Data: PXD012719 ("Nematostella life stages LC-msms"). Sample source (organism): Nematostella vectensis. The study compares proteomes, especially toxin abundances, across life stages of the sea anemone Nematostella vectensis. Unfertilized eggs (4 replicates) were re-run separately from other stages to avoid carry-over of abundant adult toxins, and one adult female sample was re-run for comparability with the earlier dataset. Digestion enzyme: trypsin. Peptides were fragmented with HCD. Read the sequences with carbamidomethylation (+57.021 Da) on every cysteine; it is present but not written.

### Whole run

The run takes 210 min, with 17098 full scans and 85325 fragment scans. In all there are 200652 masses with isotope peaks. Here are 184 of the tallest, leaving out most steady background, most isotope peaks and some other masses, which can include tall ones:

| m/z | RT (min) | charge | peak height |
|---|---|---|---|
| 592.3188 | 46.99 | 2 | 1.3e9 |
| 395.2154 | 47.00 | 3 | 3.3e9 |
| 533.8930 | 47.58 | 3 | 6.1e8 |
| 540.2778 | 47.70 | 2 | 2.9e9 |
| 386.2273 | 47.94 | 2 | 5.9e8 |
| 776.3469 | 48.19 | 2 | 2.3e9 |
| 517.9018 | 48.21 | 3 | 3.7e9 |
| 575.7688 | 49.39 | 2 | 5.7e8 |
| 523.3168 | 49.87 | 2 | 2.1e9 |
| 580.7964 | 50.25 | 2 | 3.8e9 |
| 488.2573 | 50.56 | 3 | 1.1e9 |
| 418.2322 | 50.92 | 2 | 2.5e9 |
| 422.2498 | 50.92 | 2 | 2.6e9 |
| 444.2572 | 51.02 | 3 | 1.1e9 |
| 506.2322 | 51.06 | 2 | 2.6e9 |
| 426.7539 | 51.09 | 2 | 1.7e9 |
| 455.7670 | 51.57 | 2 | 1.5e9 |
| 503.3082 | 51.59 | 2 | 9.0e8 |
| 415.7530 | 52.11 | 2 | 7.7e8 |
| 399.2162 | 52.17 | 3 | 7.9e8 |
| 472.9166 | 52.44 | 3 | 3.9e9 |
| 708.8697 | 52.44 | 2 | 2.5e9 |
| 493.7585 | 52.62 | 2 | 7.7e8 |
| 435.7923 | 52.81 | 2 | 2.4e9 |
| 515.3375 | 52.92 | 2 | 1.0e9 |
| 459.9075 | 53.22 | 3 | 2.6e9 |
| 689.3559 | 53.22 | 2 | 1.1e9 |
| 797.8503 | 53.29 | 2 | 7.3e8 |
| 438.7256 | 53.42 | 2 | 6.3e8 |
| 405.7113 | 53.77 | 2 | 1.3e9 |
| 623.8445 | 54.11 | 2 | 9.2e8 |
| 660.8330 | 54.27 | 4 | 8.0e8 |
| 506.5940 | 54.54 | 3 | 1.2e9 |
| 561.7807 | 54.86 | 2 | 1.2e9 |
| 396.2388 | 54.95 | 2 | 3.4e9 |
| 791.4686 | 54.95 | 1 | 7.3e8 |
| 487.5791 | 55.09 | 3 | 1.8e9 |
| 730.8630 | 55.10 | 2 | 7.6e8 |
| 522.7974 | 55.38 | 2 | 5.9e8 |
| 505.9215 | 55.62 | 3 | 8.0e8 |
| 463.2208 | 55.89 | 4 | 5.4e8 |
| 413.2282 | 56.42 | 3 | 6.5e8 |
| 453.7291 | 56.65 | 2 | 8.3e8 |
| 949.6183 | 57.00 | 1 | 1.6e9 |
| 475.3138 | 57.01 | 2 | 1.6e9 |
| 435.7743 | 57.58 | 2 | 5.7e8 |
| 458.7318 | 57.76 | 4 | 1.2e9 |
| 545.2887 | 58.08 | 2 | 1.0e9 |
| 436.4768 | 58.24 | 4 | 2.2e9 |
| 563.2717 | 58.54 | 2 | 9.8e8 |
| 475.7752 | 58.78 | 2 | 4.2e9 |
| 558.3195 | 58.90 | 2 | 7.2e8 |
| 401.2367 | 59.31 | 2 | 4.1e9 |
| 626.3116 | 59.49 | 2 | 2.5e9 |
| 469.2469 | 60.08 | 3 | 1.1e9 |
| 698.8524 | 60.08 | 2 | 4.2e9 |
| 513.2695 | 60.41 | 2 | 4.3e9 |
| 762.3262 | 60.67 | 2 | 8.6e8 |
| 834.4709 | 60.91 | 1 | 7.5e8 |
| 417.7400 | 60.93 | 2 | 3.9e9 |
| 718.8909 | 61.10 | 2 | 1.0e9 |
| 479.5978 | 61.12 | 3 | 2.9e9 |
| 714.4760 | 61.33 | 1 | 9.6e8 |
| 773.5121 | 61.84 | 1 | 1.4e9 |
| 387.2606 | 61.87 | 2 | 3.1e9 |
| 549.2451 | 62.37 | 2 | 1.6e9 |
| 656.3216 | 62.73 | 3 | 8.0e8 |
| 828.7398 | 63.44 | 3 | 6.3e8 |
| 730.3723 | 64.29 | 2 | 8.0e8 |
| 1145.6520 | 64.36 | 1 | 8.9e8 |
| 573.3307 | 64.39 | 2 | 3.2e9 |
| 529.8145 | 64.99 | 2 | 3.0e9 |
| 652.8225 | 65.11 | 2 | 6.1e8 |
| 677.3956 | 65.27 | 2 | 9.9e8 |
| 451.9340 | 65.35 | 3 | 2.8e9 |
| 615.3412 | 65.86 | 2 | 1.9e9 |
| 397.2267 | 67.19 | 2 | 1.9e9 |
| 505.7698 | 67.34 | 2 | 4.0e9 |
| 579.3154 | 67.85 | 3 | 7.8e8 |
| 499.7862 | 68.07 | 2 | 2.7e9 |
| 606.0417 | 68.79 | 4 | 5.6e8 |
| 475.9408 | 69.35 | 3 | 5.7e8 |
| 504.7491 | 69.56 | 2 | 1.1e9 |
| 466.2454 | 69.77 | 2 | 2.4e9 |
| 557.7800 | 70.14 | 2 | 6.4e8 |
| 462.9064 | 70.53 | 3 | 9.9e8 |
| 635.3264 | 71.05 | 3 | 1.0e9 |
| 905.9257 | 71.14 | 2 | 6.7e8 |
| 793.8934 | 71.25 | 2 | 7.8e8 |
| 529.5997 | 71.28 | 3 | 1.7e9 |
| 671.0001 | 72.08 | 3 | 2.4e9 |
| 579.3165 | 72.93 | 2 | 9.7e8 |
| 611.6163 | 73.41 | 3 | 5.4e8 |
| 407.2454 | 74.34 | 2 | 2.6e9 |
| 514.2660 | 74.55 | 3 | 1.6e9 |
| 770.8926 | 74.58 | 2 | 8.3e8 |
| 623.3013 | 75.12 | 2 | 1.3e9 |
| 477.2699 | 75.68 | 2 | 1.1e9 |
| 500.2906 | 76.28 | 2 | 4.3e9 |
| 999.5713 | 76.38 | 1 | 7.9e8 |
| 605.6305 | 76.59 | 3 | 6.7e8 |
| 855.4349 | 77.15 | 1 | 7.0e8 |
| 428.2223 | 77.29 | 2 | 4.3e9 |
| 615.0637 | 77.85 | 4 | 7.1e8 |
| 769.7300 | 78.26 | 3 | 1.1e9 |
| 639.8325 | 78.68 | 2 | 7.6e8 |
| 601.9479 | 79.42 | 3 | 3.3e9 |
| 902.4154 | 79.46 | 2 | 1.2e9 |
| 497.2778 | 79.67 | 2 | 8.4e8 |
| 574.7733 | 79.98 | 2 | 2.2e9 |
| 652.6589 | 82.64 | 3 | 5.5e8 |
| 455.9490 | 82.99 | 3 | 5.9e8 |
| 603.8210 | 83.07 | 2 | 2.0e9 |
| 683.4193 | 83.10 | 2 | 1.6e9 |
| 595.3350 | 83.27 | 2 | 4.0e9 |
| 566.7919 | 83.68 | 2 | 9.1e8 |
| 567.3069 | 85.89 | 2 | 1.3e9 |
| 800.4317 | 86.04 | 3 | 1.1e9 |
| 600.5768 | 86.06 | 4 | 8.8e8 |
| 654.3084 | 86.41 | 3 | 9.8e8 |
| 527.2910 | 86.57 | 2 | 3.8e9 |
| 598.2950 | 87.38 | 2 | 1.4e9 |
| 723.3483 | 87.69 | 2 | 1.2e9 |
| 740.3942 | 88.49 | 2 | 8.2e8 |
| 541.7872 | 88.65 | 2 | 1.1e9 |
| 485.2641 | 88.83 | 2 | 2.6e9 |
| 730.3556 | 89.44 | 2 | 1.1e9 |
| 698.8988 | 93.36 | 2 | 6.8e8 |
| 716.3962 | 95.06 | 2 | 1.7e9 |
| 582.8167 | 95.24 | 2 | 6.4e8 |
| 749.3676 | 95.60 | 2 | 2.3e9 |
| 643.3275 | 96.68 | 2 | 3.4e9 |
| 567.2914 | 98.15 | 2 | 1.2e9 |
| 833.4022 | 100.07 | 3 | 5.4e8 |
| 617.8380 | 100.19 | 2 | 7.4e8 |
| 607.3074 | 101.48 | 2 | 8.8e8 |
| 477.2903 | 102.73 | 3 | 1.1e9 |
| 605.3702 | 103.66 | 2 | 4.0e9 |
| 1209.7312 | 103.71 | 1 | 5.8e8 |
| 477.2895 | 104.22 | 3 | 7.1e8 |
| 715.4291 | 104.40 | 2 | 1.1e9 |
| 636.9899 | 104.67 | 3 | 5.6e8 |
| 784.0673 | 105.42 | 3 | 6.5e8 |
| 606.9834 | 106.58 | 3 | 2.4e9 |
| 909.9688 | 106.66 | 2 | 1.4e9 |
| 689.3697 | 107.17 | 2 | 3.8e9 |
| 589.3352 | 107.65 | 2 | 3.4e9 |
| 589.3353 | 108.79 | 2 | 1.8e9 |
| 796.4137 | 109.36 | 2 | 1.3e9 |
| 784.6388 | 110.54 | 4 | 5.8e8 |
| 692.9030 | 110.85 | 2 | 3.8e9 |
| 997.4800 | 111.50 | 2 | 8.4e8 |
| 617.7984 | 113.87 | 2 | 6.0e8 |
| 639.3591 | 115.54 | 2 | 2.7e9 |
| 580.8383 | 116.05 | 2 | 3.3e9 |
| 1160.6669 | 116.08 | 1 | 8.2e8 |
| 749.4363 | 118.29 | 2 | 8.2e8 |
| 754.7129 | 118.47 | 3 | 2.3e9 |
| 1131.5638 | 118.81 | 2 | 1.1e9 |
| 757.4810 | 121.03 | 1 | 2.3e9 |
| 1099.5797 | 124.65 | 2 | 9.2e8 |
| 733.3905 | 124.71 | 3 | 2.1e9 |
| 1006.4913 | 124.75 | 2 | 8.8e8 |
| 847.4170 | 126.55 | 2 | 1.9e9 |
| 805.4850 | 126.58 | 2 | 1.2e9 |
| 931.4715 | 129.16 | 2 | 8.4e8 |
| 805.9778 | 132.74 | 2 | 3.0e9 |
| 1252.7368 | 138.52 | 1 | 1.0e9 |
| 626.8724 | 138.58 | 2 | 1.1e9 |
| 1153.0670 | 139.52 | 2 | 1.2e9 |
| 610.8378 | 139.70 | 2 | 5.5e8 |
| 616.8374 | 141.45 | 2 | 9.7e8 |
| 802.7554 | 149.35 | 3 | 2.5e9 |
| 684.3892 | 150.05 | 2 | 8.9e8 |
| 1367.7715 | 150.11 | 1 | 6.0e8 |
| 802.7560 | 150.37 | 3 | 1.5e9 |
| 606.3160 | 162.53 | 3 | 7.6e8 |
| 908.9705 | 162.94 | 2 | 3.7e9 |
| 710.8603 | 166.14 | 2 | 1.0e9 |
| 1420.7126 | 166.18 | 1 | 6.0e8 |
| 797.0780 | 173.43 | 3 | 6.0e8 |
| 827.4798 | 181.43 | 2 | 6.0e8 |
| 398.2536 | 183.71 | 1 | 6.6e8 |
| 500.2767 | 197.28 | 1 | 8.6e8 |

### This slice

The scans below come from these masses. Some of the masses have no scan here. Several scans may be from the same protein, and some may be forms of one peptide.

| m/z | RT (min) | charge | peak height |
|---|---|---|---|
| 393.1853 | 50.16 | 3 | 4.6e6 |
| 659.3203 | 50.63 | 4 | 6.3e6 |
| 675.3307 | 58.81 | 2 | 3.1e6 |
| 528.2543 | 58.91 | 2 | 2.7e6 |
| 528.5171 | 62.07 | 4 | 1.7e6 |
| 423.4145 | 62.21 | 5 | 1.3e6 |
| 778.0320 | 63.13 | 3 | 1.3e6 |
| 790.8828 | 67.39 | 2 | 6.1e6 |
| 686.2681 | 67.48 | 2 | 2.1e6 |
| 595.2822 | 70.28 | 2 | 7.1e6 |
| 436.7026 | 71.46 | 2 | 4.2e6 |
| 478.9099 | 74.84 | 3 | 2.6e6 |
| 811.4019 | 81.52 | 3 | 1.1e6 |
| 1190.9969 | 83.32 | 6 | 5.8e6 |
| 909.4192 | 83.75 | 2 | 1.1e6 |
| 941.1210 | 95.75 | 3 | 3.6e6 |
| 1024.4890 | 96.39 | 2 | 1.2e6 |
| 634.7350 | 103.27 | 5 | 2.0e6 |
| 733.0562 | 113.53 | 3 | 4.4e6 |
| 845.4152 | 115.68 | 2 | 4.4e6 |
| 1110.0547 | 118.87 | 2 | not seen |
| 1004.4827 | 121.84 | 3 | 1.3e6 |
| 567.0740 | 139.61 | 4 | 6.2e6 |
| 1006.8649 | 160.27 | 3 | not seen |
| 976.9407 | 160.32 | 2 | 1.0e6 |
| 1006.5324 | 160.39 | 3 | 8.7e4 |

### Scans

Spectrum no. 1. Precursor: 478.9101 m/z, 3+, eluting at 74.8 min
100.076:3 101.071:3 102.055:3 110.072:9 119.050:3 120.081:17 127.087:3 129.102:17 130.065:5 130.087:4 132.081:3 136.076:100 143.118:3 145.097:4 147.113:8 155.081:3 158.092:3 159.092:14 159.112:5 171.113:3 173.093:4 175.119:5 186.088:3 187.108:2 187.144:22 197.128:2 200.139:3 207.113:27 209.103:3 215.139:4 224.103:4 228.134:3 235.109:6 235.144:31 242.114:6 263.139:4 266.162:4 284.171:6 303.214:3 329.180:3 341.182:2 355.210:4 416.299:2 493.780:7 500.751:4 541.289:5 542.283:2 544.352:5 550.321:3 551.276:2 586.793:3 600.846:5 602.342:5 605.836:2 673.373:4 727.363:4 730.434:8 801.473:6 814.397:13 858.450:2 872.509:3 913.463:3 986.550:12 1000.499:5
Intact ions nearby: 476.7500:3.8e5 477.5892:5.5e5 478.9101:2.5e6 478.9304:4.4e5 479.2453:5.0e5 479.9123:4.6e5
Top candidate: YVATSVSWWAHK
Reliability: 0.99
Source protein: RRM domain-containing protein (NEMVEDRAFT_v1g113484, A7SCN6)
Annotation:
imm H: 110.072
y1-H2O: 129.102
y1-NH3: 130.087
imm Y: 136.076
internal VA-CO: 143.118
internal AT-CO: 145.097
y1: 147.113
internal AT-H2O: 155.081
imm W: 159.092
internal SV-CO: 159.112
internal VA: 171.113
internal AT: 173.093
internal SV: 187.108
internal AH: 209.103
a2: 235.144
b2: 263.139
y2-H2O: 266.162
y2: 284.171
y3: 355.210
y8^2: 500.751
y4: 541.289
y9^2: 551.276
y10^2: 586.793
y5: 727.363
y6: 814.397
y7: 913.463
y8: 1000.499

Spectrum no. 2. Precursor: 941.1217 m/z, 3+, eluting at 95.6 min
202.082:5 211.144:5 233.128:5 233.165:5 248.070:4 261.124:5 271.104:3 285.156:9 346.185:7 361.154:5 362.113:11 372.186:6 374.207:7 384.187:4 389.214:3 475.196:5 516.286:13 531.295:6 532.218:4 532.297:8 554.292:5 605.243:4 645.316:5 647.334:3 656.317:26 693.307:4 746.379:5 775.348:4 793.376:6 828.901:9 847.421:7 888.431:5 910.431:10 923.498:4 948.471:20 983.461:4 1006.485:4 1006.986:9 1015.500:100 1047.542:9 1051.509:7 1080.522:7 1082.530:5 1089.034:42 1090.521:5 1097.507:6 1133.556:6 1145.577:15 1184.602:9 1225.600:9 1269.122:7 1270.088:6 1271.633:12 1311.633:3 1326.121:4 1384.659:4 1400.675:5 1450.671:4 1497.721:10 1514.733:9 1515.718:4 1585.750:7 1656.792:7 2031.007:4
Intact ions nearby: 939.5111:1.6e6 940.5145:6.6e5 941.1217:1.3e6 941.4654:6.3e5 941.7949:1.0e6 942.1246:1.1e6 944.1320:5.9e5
Top candidate: AVNSCLFPLYAANESHVTTTEGIGNR
Reliability: 0.99
Source protein: Xanthine dehydrogenase (NEMVEDRAFT_v1g120541, A7SJH1)
Annotation:
internal NS: 202.082
internal PL: 211.144
internal SC: 248.070
b3: 285.156
y3: 346.185
internal SCL: 361.154
internal NSC: 362.113
b4: 372.186
internal PLY: 374.207
internal NSCL: 475.196
y5: 516.286
b5: 532.218
y7: 746.379
b7-NH3: 775.348
y15^2: 793.376
y16^2: 828.901
y8: 847.421
y17^2: 910.431
y9: 948.471
y19-H2O^2: 1006.485
y19-NH3^2: 1006.986
y19^2: 1015.500
y10: 1047.542
b20-NH3^2: 1080.522
b20^2: 1089.034
y21^2: 1145.577
y11: 1184.602
y22^2: 1225.600
y23^2: 1269.122
y12: 1271.633
y24^2: 1326.121
y13: 1400.675
y14: 1514.733
y15: 1585.750
y16: 1656.792

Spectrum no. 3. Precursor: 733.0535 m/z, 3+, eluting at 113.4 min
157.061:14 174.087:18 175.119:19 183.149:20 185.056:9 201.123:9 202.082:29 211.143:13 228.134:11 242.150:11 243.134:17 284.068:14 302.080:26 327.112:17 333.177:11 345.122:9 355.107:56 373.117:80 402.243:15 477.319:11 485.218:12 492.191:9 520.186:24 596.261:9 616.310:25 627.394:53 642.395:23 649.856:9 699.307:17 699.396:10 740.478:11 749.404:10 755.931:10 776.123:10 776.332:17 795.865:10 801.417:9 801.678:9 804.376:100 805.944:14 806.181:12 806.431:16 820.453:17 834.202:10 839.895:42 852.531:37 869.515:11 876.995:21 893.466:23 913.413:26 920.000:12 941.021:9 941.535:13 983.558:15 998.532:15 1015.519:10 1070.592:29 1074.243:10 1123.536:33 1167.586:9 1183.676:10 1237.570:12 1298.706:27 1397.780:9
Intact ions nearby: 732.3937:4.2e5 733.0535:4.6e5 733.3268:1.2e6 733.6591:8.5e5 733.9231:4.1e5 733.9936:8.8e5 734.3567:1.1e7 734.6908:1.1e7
Top candidate: NSDGALELVDLSNELPNLKR
Reliability: 0.99
Source protein: tRNA (cytosine(34)-C(5))-methyltransferase (NEMVEDRAFT_v1g20689, A7SAM8)
Annotation:
a2: 174.087
y1: 175.119
b2-NH3: 185.056
b2: 202.082
internal GAL: 242.150
y5: 627.394
y11^2: 649.856
y12^2: 699.396
y6: 740.478
y13^2: 755.931
y14^2: 820.453
y7: 869.515
y15^2: 876.995
y17^2: 941.021
y8: 983.558
y18^2: 998.532
y9: 1070.592
y10: 1183.676
y11: 1298.706
y12: 1397.780

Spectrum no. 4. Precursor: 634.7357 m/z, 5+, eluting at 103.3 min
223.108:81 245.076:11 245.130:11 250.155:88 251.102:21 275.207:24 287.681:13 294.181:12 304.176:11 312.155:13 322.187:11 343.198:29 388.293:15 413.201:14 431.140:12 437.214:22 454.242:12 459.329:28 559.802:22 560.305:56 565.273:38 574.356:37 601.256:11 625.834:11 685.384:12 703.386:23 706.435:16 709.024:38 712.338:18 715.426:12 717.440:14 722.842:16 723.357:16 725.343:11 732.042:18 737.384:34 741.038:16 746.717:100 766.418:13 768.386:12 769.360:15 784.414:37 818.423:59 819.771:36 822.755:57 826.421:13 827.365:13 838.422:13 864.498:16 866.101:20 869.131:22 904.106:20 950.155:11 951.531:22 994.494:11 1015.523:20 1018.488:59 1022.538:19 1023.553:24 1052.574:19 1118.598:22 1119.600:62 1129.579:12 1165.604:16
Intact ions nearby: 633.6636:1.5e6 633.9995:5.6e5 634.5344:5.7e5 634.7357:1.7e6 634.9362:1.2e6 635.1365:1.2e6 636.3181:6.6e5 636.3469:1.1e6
Top candidate: HALDQFCQFLWRPRPATLLDEDAIKK at M+1
Reliability: 0.98
Source protein: RRM domain-containing protein (NEMVEDRAFT_v1g113484, A7SCN6)
Annotation:
internal DE: 245.076
y2: 275.207
y5^2: 287.681
b3-H2O: 304.176
b3: 322.187
y6-H2O^2: 343.198
y3: 388.293
internal DEDA: 431.140
b4: 437.214
y4: 459.329
b5: 565.273
y5: 574.356
y6-H2O: 685.384
b17^3: 709.024
b6: 712.338
b18^3: 746.717
b19^3: 784.414
y7: 818.423
y20^3: 819.771
b20^3: 822.755
b22^3: 904.106

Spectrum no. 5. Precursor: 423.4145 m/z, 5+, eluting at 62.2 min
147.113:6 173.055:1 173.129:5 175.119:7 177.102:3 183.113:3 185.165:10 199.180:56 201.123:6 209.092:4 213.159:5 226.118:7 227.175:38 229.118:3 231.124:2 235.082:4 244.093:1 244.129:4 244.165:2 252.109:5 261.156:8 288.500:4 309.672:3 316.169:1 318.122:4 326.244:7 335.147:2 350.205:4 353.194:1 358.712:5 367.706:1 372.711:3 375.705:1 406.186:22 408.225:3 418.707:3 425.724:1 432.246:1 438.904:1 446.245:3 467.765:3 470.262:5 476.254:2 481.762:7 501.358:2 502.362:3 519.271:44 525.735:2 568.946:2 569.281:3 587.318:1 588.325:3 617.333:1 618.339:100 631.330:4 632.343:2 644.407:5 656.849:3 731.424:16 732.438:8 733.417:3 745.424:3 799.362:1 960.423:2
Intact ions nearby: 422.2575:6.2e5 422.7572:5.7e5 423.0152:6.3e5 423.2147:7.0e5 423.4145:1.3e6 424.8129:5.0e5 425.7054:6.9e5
Top candidate: LDKHHIFAVNHFEDFNK at M+2
Reliability: 0.90
Source protein: RRM domain-containing protein (NEMVEDRAFT_v1g113484, A7SCN6)
Annotation:
y1: 147.113
a2: 201.123
b2: 229.118
y2-NH3: 244.129
y2: 261.156
b5^2: 316.169
b6^2: 372.711
y3: 408.225
b7^2: 446.245
b8^2: 481.762
y8^2: 525.735
b10^2: 588.325
b5: 631.330
b11^2: 656.849
y6: 799.362

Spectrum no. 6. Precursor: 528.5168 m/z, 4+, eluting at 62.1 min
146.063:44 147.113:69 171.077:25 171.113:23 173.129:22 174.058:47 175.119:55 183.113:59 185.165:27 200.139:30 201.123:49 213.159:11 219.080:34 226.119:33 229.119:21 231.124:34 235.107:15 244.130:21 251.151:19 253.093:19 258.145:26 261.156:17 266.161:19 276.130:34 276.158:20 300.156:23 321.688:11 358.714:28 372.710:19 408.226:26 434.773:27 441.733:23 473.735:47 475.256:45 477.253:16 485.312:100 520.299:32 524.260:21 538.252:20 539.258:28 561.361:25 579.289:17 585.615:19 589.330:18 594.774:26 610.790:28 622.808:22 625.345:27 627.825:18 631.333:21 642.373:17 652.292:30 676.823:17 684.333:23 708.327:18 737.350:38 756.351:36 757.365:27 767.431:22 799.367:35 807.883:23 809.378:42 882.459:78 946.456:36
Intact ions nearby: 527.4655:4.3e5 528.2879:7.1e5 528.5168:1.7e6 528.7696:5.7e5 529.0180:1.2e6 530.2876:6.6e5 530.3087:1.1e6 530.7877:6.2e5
Top candidate: LDKHHIFAVNHFEDFNK
Reliability: 0.99
Source protein: RRM domain-containing protein (NEMVEDRAFT_v1g113484, A7SCN6)
Annotation:
y1: 147.113
a2: 201.123
b2: 229.119
y2-NH3: 244.130
y2: 261.156
b6^2: 372.710
y3: 408.226
b4-NH3: 477.253
precursor-NH3^4: 524.260
y14^3: 585.615
y10^2: 610.790
b5: 631.333
y5: 652.292
y11^2: 684.333
y6: 799.367
y13^2: 809.378

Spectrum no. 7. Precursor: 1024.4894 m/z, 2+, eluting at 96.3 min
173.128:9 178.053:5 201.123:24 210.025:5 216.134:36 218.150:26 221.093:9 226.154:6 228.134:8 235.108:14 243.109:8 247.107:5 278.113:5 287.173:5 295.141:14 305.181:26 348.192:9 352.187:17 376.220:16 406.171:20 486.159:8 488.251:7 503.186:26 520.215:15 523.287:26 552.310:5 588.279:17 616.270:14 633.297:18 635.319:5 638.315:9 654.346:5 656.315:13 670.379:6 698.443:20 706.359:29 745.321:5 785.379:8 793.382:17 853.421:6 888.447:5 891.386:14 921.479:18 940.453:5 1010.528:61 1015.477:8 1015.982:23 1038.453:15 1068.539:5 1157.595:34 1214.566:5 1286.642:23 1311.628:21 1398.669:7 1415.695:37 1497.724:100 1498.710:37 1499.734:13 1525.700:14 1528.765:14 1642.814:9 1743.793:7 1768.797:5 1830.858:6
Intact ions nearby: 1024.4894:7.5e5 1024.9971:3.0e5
Top candidate: YGGQNLEEFPKFDFASKA
Reliability: 0.99
Source protein: ATP synthase-coupling factor 6, mitochondrial (NEMVEDRAFT_v1g248032, A7SY16)
Annotation:
y2-NH3: 201.123
internal SK: 216.134
y2: 218.150
b2: 221.093
internal PK: 226.154
internal NL: 228.134
internal QN: 243.109
b3: 278.113
y3-H2O: 287.173
y3: 305.181
y4: 376.220
b4: 406.171
internal PKFD: 488.251
b5-NH3: 503.186
b5: 520.215
y5: 523.287
b6-NH3: 616.270
b6: 633.297
y11-NH3^2: 635.319
y6: 638.315
internal PKFDFA: 706.359
b7-NH3: 745.321
y7: 785.379
b8: 891.386
y9: 1010.528
precursor-H2O^2: 1015.477
precursor-NH3^2: 1015.982
b9: 1038.453
y10: 1157.595
y11: 1286.642
y12-NH3: 1398.669
y12: 1415.695
b13: 1525.700
y13: 1528.765
y14: 1642.814
b15: 1743.793
b16: 1830.858

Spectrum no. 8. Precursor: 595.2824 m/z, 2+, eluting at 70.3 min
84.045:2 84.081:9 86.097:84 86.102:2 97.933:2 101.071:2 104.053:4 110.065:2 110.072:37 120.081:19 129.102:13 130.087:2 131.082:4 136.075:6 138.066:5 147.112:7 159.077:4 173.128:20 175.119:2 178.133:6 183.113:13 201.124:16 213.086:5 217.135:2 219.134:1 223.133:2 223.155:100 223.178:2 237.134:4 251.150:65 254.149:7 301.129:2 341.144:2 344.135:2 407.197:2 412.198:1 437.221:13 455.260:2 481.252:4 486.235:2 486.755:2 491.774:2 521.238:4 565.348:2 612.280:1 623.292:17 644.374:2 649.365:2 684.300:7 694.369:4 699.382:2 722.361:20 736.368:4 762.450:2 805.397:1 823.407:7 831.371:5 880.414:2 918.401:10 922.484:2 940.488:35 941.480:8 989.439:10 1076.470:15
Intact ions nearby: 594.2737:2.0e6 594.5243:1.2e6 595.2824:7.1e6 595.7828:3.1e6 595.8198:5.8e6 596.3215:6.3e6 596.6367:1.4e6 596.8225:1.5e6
Top candidate: ISASFYNMEK
Reliability: 0.99
Source protein: RRM domain-containing protein (NEMVEDRAFT_v1g113484, A7SCN6)
Annotation:
imm E-H2O: 84.045
imm K-NH3: 84.081
imm L/I: 86.097
imm M: 104.053
imm F: 120.081
y1-H2O: 129.102
y1-NH3: 130.087
imm Y: 136.075
y1: 147.112
a2: 173.128
b2-H2O: 183.113
b2: 201.124
b3-H2O: 254.149
y3: 407.197
y4: 521.238
y5: 684.300
y6: 831.371
y7: 918.401
y8: 989.439
y9: 1076.470

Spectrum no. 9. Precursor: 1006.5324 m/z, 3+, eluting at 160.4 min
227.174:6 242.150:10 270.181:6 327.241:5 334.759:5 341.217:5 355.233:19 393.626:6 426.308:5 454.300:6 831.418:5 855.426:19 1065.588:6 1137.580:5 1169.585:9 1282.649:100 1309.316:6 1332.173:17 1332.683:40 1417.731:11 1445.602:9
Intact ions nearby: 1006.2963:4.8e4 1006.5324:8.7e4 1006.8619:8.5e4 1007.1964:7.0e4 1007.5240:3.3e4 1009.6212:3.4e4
Top candidate: ALGIVPESEWEQFITALRQELPSTFR
Reliability: 0.60
Source protein: tRNA (cytosine(34)-C(5))-methyltransferase (NEMVEDRAFT_v1g20689, A7SAM8), if the peptide is right
Annotation:
b3: 242.150
internal GIV: 270.181
a4: 327.241
b4: 355.233
a5: 426.308
b5: 454.300
y19^2: 1169.585
y21^2: 1282.649
y22^2: 1332.173
y22^2 M+1: 1332.683

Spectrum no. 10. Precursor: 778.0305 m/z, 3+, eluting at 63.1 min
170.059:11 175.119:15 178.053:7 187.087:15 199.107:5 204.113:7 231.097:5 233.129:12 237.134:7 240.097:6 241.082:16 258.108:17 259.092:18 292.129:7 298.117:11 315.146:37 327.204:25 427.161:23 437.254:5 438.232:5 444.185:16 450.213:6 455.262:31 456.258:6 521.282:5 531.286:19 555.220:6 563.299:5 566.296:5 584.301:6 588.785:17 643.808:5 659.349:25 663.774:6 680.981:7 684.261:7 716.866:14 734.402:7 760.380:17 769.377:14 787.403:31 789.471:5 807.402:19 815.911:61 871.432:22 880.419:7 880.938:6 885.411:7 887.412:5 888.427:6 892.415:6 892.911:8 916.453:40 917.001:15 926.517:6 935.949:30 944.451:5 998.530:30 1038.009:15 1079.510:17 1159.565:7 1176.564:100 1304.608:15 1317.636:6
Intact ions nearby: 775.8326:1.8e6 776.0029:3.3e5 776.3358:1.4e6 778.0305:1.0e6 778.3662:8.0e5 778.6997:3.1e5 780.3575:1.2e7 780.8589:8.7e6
Top candidate: EEWQEPTKQPYEQQENLR
Reliability: 0.99
Source protein: RRM domain-containing protein (NEMVEDRAFT_v1g113484, A7SCN6)
Annotation:
y1: 175.119
internal PT: 199.107
a2: 231.097
internal QE-H2O: 240.097
b2-H2O: 241.082
internal QE: 258.108
b2: 259.092
internal WQ: 315.146
internal PTK: 327.204
b3-H2O: 427.161
internal EWQ: 444.185
y7-NH3^2: 450.213
internal PTKQ: 455.262
y4: 531.286
b4-H2O: 555.220
y9^2: 588.785
y10-H2O^2: 643.808
y5: 659.349
b5-H2O: 684.261
y11^2: 716.866
y6: 787.403
y13-NH3^2: 807.402
y13^2: 815.911
y14-H2O^2: 871.432
y14^2: 880.419
b14-H2O^2: 892.415
b14-H2O^2 M+1: 892.911
y7: 916.453
y15-NH3^2: 935.949
y15^2: 944.451
y8: 1079.510
y9: 1176.564
y10: 1304.608

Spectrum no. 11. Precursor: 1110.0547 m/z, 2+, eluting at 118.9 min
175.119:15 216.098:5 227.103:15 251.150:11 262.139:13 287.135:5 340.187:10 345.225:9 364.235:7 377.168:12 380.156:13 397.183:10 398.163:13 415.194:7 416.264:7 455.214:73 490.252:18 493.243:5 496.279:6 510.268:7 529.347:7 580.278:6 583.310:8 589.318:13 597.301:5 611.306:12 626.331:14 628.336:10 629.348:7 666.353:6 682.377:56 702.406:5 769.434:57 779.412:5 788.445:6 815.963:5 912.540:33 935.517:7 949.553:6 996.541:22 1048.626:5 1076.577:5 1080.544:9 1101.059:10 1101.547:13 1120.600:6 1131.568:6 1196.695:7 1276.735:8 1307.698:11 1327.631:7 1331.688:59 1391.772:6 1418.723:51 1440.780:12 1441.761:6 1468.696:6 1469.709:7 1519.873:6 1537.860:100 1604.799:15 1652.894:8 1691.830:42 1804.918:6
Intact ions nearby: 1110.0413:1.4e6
Top candidate: QANTISWSPNGQFCVLAGLR
Reliability: 0.99
Source protein: RRM domain-containing protein (NEMVEDRAFT_v1g113484, A7SCN6)
Annotation:
y1: 175.119
internal ANT: 287.135
y3: 345.225
b4-H2O: 397.183
b4-NH3: 398.163
b4: 415.194
y4: 416.264
b5-H2O: 510.268
y5: 529.347
b6-H2O: 597.301
y12^2: 666.353
y7: 788.445
y8: 935.517
precursor-H2O^2: 1101.059
precursor-NH3^2: 1101.547
y10: 1120.600
y12: 1331.688
y13: 1418.723
y14: 1604.799
y15: 1691.830
y16: 1804.918
Probable second peptide in the scan: VKPELDPPFGQVPLLVIDDK, charge 2, m/z 1110.11; its peaks: y2 262.139, y3 377.168, y4 490.252, y5 589.318, b6 682.377, y6 702.406, y8 912.540, y11 1196.695, b12 1307.698, y14 1537.860, y15 1652.894

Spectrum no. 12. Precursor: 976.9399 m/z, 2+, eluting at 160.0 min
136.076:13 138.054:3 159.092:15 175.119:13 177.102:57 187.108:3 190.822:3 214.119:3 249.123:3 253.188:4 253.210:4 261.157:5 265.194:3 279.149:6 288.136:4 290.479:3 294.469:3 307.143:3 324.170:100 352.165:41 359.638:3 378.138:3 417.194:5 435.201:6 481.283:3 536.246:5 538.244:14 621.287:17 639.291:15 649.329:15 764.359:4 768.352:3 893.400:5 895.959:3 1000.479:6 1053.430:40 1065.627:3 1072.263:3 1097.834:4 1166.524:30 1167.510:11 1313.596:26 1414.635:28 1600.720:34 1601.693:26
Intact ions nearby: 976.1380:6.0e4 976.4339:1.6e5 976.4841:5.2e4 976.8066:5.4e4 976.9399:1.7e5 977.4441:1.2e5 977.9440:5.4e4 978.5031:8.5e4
Top candidate: unknown

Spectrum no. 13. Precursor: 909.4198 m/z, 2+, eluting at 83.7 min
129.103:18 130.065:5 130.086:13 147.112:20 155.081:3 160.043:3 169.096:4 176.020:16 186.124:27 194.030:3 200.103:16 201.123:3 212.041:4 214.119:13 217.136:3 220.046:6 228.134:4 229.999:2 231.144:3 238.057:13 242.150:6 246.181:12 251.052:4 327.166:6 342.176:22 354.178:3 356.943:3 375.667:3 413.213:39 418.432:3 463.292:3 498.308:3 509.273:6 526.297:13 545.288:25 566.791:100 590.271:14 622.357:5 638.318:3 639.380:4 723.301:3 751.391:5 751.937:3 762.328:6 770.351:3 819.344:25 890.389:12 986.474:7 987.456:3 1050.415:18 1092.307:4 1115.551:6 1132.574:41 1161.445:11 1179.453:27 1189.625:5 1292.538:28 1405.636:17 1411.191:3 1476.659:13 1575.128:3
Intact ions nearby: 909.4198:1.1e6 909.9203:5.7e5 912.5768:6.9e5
Top candidate: NVQALLECAGGDNDDVK
Reliability: 0.99
Source protein: tRNA (cytosine(34)-C(5))-methyltransferase (NEMVEDRAFT_v1g20689, A7SAM8)
Annotation:
y1-H2O: 129.103
y1-NH3: 130.086
y1: 147.112
a2: 186.124
internal QA: 200.103
b2: 214.119
internal VQ: 228.134
y2: 246.181
b3: 342.176
b4: 413.213
b5-NH3: 509.273
b5: 526.297
y5: 590.271
b6-NH3: 622.357
b6: 639.380
b7-NH3: 751.391
y7: 762.328
y8: 819.344
y9: 890.389
y10: 1050.415
y11-H2O: 1161.445
y11: 1179.453
y12: 1292.538
y14: 1476.659

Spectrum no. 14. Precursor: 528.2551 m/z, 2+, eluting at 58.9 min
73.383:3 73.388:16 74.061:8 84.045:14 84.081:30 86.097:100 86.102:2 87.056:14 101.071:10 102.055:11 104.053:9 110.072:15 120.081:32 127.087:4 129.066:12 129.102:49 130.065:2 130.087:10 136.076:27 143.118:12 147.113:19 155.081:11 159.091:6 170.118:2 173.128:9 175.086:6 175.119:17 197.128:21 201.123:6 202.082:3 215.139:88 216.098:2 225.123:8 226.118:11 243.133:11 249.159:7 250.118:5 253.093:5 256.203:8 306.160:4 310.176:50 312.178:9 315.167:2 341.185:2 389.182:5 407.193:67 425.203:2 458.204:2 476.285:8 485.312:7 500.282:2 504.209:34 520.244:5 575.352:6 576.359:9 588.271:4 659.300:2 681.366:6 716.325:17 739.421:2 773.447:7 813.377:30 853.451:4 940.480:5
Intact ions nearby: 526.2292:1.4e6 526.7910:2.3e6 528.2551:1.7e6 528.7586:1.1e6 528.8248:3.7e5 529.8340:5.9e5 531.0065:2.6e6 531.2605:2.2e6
Top candidate: EIPGAYDYK
Reliability: 0.99
Source protein: EF-hand domain-containing protein (NEMVEDRAFT_v1g153193, A8DV03)
Annotation:
imm E-H2O: 84.045
imm K-NH3: 84.081
imm L/I: 86.097
internal GA-CO: 101.071
a1: 102.055
internal PG-CO: 127.087
internal GA: 129.066
y1-H2O: 129.102
y1-NH3: 130.087
imm Y: 136.076
y1: 147.113
internal PG: 155.081
a2: 215.139
b2-H2O: 225.123
internal PGA: 226.118
b2: 243.133
y2: 310.176
internal PGAY: 389.182
y7^2: 407.193
y3: 425.203
internal PGAYD: 504.209
y4: 588.271
y5: 659.300
y6: 716.325
y7: 813.377

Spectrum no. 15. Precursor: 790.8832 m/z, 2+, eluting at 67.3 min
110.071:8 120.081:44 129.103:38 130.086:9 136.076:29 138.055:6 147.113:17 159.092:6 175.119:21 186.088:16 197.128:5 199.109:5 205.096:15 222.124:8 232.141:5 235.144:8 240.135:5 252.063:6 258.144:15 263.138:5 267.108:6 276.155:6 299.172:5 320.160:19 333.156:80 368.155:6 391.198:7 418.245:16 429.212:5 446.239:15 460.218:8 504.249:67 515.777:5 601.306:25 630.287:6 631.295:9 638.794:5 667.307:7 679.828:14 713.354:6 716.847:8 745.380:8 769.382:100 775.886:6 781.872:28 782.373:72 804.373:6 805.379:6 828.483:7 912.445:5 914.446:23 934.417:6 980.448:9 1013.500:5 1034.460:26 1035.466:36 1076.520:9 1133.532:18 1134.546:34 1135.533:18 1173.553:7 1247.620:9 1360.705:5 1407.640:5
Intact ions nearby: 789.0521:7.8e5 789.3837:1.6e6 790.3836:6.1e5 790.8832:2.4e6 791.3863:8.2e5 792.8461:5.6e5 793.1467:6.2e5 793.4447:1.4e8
Top candidate: FGQIVTEHYPMEK at M+2
Reliability: 0.99
Source protein: RRM domain-containing protein (NEMVEDRAFT_v1g113484, A7SCN6)
Annotation:
imm H: 110.071
imm F: 120.081
y1-H2O: 129.103
y1-NH3: 130.086
imm Y: 136.076
y1: 147.113
b2: 205.096
y2-H2O: 258.144
y2: 276.155
internal GQI: 299.172
b3: 333.156
internal TEH: 368.155
a4: 418.245
b4-NH3: 429.212
b4: 446.239
y4: 504.249
y5: 667.307
y6: 804.373
y6 M+1: 805.379
y8: 1034.460
y8 M+1: 1035.466
y9: 1133.532
y9 M+1: 1134.546

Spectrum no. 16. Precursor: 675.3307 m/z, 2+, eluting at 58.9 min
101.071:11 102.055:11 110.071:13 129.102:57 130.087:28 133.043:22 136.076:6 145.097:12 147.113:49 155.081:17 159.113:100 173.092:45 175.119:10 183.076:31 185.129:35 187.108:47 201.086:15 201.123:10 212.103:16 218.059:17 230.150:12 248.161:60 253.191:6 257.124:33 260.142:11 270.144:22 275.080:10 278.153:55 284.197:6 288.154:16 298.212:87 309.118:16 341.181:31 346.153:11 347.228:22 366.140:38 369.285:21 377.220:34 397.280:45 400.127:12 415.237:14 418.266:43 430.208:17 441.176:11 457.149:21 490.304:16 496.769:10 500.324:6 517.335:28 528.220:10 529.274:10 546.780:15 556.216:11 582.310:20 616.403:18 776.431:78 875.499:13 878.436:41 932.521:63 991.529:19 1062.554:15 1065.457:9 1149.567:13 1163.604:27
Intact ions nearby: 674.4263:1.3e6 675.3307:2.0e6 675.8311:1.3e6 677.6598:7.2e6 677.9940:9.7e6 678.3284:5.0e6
Top candidate: EAGCGVCVVAVTK
Reliability: 0.99
Source protein: Xanthine dehydrogenase (NEMVEDRAFT_v1g120541, A7SJH1)
Annotation:
a1: 102.055
y1-H2O: 129.102
y1-NH3: 130.087
imm C(cam): 133.043
y1: 147.113
a2: 173.092
b2-H2O: 183.076
b2: 201.086
y2-H2O: 230.150
y2: 248.161
internal GCG: 275.080
y3: 347.228
b4-H2O: 400.127
y4: 418.266
internal CVVA: 430.208
b5-H2O: 457.149
y5: 517.335
y10^2: 546.780
b6-H2O: 556.216
y6: 616.403
y7: 776.431
y8: 875.499
y9: 932.521
y11: 1149.567

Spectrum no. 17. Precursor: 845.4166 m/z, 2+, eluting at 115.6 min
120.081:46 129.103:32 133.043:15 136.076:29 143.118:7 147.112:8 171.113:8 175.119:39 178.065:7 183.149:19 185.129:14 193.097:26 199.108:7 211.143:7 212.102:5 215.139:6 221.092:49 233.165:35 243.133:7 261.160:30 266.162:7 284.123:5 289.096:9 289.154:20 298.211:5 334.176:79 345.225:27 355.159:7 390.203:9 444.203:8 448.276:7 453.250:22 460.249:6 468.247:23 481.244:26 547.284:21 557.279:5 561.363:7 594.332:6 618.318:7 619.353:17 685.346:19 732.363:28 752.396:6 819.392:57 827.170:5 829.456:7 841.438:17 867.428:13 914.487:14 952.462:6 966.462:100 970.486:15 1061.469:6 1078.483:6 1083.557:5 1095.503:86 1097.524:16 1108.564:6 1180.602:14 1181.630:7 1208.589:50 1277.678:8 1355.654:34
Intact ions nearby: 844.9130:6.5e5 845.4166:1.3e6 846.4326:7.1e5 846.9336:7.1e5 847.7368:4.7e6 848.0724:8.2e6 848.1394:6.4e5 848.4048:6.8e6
Top candidate: GYIFLEFSNASDAVR at M+1
Reliability: 0.99
Source protein: RRM domain-containing protein (NEMVEDRAFT_v1g113484, A7SCN6)
Annotation:
imm F: 120.081
imm Y: 136.076
internal AV-CO: 143.118
internal AV: 171.113
y1: 175.119
a2: 193.097
internal LE-CO: 215.139
b2: 221.092
internal IF-CO: 233.165
internal LE: 243.133
internal IF: 261.160
b3: 334.176
y3: 345.225
internal FLE: 390.203
a4: 453.250
y4: 460.249
b4: 481.244
y5: 547.284
b5: 594.332
y6: 618.318
y7: 732.363
y8: 819.392
y9: 966.462
y10-NH3: 1078.483
y10: 1095.503
y11: 1208.589
y12: 1355.654

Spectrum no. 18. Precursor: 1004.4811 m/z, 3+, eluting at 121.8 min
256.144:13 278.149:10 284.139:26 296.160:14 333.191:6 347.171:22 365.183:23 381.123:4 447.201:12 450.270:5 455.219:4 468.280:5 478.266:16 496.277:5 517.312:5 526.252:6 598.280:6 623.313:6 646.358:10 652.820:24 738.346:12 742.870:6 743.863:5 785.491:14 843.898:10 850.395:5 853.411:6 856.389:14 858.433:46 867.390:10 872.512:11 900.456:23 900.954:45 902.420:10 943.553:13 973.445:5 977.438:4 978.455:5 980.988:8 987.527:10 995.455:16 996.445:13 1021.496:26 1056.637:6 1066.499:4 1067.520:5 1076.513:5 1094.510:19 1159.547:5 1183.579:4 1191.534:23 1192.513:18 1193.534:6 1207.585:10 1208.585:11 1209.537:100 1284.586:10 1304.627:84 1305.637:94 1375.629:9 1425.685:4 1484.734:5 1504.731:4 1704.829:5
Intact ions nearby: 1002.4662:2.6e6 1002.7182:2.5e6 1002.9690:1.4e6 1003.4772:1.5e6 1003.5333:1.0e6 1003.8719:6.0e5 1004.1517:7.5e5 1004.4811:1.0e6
Top candidate: EATAHLDEQVDPPTSLPWYPDELAWK at M+3
Reliability: 0.99
Source protein: tRNA (cytosine(34)-C(5))-methyltransferase (NEMVEDRAFT_v1g20689, A7SAM8)
Annotation:
internal PW-CO: 256.144
internal PPT-H2O: 278.149
internal PW: 284.139
internal PPT: 296.160
y2: 333.191
internal PWY: 447.201
internal PPTSL: 496.277
y4: 517.312
internal PDELA: 526.252
b6: 623.313
y5: 646.358
y10^2: 652.820
b7: 738.346
y12-H2O^2: 743.863
b16-H2O^2: 843.898
y7: 858.433
b8: 867.390
y15^2: 900.456
y15^2 M+1: 900.954
b9-H2O: 977.438
b9: 995.455
y8: 1021.496
b10-H2O: 1076.513
b10: 1094.510
b11-H2O: 1191.534
b11-NH3: 1192.513
y9: 1207.585
y9 M+1: 1208.585
b11: 1209.537
y10: 1304.627
y10 M+1: 1305.637
y12: 1504.731
b16: 1704.829

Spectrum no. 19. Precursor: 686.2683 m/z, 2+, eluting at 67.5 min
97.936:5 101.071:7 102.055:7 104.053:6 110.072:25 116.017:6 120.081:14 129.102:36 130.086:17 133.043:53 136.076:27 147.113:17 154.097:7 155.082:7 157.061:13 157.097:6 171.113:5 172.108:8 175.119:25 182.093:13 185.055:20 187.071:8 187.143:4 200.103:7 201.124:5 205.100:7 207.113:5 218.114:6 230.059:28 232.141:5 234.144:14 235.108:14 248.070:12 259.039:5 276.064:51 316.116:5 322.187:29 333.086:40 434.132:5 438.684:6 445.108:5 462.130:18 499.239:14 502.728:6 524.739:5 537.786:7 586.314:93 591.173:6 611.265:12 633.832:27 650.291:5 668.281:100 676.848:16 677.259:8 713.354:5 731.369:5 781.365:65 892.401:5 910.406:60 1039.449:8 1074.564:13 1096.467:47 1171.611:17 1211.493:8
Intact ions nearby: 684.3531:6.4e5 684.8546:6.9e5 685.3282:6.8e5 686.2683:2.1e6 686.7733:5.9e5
Top candidate: CDGEELGCEFR
Reliability: 0.99
Source protein: tRNA (cytosine(34)-C(5))-methyltransferase (NEMVEDRAFT_v1g20689, A7SAM8)
Annotation:
imm E: 102.055
imm F: 120.081
a1: 133.043
internal LG: 171.113
y1: 175.119
internal GE: 187.071
a2: 248.070
b2: 276.064
internal GEE: 316.116
y2: 322.187
b3: 333.086
a4: 434.132
b4: 462.130
b5: 591.173
y4: 611.265
y5: 668.281
precursor-H2O^2: 677.259
y6: 781.365
y7-H2O: 892.401
y7: 910.406
y8: 1039.449
y9: 1096.467
y10: 1211.493

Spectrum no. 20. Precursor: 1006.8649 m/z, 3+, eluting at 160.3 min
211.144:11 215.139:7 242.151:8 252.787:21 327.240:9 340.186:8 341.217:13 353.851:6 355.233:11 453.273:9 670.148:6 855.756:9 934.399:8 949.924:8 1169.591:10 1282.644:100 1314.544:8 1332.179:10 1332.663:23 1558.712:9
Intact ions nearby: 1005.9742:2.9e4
Top candidate: ALGIVPESEWEQFITALRQELPSTFR at M+1
Reliability: 0.60
Source protein: tRNA (cytosine(34)-C(5))-methyltransferase (NEMVEDRAFT_v1g20689, A7SAM8), if the peptide is right
Annotation:
internal LP: 211.144
internal IT: 215.139
b3: 242.151
a4: 327.240
internal ELP: 340.186
b4: 355.233
y19^2: 1169.591
y21^2: 1282.644
y22^2: 1332.179

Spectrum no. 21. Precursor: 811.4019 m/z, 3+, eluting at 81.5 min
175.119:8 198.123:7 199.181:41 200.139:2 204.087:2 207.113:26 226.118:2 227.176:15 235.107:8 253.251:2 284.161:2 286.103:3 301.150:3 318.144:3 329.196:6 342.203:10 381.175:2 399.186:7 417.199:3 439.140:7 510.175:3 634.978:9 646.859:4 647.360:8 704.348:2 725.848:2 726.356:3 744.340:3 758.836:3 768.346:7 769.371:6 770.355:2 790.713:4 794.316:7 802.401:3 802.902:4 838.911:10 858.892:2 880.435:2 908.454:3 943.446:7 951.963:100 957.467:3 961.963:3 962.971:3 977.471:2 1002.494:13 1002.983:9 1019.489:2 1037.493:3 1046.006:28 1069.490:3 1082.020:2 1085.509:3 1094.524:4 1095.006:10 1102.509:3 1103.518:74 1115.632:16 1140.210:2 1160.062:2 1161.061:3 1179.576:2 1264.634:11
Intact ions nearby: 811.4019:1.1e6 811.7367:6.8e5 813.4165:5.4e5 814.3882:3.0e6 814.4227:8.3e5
Top candidate: LIDSTPEMESEIEKEREQIR
Reliability: 0.90
Source protein: ATP synthase-coupling factor 6, mitochondrial (NEMVEDRAFT_v1g248032, A7SY16)
Annotation:
y1: 175.119
a2: 199.181
b2: 227.176
b3: 342.203
internal IDST: 417.199
y13^2: 838.911
y15-NH3^2: 943.446
y15^2: 951.963
y16^2: 1002.494
y17-NH3^2: 1037.493
y17^2: 1046.006
y18-NH3^2: 1095.006
y18^2: 1103.518
y19^2: 1160.062

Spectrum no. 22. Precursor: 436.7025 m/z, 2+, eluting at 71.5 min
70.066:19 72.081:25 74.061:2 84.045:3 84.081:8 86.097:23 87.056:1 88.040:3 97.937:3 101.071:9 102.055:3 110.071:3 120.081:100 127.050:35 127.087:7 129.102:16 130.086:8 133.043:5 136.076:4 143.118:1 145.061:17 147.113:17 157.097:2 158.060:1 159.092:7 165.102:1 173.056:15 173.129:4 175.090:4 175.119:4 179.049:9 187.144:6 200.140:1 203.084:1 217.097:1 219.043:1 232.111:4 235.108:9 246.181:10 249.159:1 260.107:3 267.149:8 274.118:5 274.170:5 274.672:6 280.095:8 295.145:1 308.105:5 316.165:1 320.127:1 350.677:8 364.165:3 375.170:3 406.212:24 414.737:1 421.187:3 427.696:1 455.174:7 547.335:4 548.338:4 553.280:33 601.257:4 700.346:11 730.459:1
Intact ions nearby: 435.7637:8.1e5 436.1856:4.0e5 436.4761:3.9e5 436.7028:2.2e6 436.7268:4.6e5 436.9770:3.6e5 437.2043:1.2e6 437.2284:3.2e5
Top candidate: GDFFCVK
Reliability: 0.99
Source protein: RRM domain-containing protein (NEMVEDRAFT_v1g113484, A7SCN6)
Annotation:
imm V: 72.081
imm K-NH3: 84.081
imm D: 88.040
imm F: 120.081
y1-H2O: 129.102
y1-NH3: 130.086
imm C(cam): 133.043
a2: 145.061
y1: 147.113
b2: 173.056
internal CV-CO: 232.111
y2: 246.181
internal CV: 260.107
internal FF-CO: 267.149
internal FF: 295.145
internal FC: 308.105
b3: 320.127
y5^2: 350.677
y3: 406.212
precursor-H2O^2: 427.696
internal FFC: 455.174
y4: 553.280
y5: 700.346

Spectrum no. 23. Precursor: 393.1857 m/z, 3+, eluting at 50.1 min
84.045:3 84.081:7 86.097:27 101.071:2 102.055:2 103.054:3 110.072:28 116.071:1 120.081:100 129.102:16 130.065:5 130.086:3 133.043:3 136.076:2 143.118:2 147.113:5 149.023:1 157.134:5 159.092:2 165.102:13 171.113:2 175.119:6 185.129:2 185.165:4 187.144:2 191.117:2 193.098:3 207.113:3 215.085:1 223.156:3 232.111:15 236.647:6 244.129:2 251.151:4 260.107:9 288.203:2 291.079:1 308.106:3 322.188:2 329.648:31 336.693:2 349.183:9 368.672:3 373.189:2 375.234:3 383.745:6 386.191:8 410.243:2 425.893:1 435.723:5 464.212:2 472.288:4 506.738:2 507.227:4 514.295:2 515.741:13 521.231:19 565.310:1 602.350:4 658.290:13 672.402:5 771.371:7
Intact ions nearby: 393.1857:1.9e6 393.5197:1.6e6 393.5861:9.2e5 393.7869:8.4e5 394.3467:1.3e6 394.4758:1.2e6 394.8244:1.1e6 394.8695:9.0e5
Top candidate: FCVLHGDSSR
Reliability: 0.99
Source protein: RRM domain-containing protein (NEMVEDRAFT_v1g113484, A7SCN6)
Annotation:
imm L/I: 86.097
imm H: 110.072
imm F: 120.081
imm C(cam): 133.043
y1: 175.119
internal LH-CO: 223.156
internal CV-CO: 232.111
internal LH: 251.151
internal CV: 260.107
b2: 308.106
y6^2: 329.648
y3: 349.183
internal CVL: 373.189
y7^2: 386.191
y8^2: 435.723
y4: 464.212
y9-H2O^2: 506.738
y9-NH3^2: 507.227
y9^2: 515.741
y5: 521.231
y6: 658.290
y7: 771.371

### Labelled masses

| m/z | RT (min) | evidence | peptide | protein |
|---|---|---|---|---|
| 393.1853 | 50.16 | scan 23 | FCVLHGDSSR | RRM domain-containing protein (A7SCN6) |
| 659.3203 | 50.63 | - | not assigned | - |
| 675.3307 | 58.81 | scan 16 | EAGCGVCVVAVTK | Xanthine dehydrogenase (A7SJH1) |
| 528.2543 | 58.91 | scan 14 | EIPGAYDYK | EF-hand domain-containing protein (A8DV03) |
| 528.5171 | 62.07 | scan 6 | LDKHHIFAVNHFEDFNK | RRM domain-containing protein (A7SCN6) |
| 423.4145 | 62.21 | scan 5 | LDKHHIFAVNHFEDFNK at M+2 | RRM domain-containing protein (A7SCN6) |
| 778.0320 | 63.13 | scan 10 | EEWQEPTKQPYEQQENLR | RRM domain-containing protein (A7SCN6) |
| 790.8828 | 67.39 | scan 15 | FGQIVTEHYPMEK at M+2 | RRM domain-containing protein (A7SCN6) |
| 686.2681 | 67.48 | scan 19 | CDGEELGCEFR | tRNA (cytosine(34)-C(5))-methyltransferase (A7SAM8) |
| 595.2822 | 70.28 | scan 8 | ISASFYNMEK | RRM domain-containing protein (A7SCN6) |
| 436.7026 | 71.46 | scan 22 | GDFFCVK | RRM domain-containing protein (A7SCN6) |
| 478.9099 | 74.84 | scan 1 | YVATSVSWWAHK | RRM domain-containing protein (A7SCN6) |
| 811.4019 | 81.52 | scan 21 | LIDSTPEMESEIEKEREQIR | ATP synthase-coupling factor 6, mitochondrial (A7SY16) |
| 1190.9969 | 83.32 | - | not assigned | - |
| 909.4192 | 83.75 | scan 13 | NVQALLECAGGDNDDVK | tRNA (cytosine(34)-C(5))-methyltransferase (A7SAM8) |
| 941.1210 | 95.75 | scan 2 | AVNSCLFPLYAANESHVTTTEGIGNR | Xanthine dehydrogenase (A7SJH1) |
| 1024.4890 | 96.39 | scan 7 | YGGQNLEEFPKFDFASKA | ATP synthase-coupling factor 6, mitochondrial (A7SY16) |
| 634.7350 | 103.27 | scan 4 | HALDQFCQFLWRPRPATLLDEDAIKK at M+1 | RRM domain-containing protein (A7SCN6) |
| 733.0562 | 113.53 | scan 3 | NSDGALELVDLSNELPNLKR | tRNA (cytosine(34)-C(5))-methyltransferase (A7SAM8) |
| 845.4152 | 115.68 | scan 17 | GYIFLEFSNASDAVR at M+1 | RRM domain-containing protein (A7SCN6) |
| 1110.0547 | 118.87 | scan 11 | QANTISWSPNGQFCVLAGLR | RRM domain-containing protein (A7SCN6) |
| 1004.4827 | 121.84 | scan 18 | EATAHLDEQVDPPTSLPWYPDELAWK at M+3 | tRNA (cytosine(34)-C(5))-methyltransferase (A7SAM8) |
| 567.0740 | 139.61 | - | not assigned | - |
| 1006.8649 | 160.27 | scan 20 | ALGIVPESEWEQFITALRQELPSTFR at M+1 (uncertain) | tRNA (cytosine(34)-C(5))-methyltransferase (A7SAM8), if the peptide is right |
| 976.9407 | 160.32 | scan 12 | not assigned | - |
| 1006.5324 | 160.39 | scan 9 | ALGIVPESEWEQFITALRQELPSTFR (uncertain) | tRNA (cytosine(34)-C(5))-methyltransferase (A7SAM8), if the peptide is right |

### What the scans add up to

- Scans 1, 4, 5, 6, 8, 10, 11, 15, 17, 22 and 23: 10 peptides of RRM domain-containing protein (NEMVEDRAFT_v1g113484, A7SCN6). These scans cover residues 48-60, 65-79, 89-105, 111-128, 357-363, 411-430, 444-463, 499-510 and 528-553 of its 647 residues.
- Scans 2 and 16: 2 peptides of Xanthine dehydrogenase (NEMVEDRAFT_v1g120541, A7SJH1). These scans cover residues 40-52 and 64-89 of its 134 residues.
- Scans 3, 13, 18 and 19: 4 peptides of tRNA (cytosine(34)-C(5))-methyltransferase (NEMVEDRAFT_v1g20689, A7SAM8). These scans cover residues 64-89, 300-319, 526-542 and 554-564 of its 668 residues. Scans 9 and 20 may belong here too.
- Scans 7 and 21: 2 peptides of ATP synthase-coupling factor 6, mitochondrial (NEMVEDRAFT_v1g248032, A7SY16). These scans cover residues 63-82 and 85-102 of its 102 residues.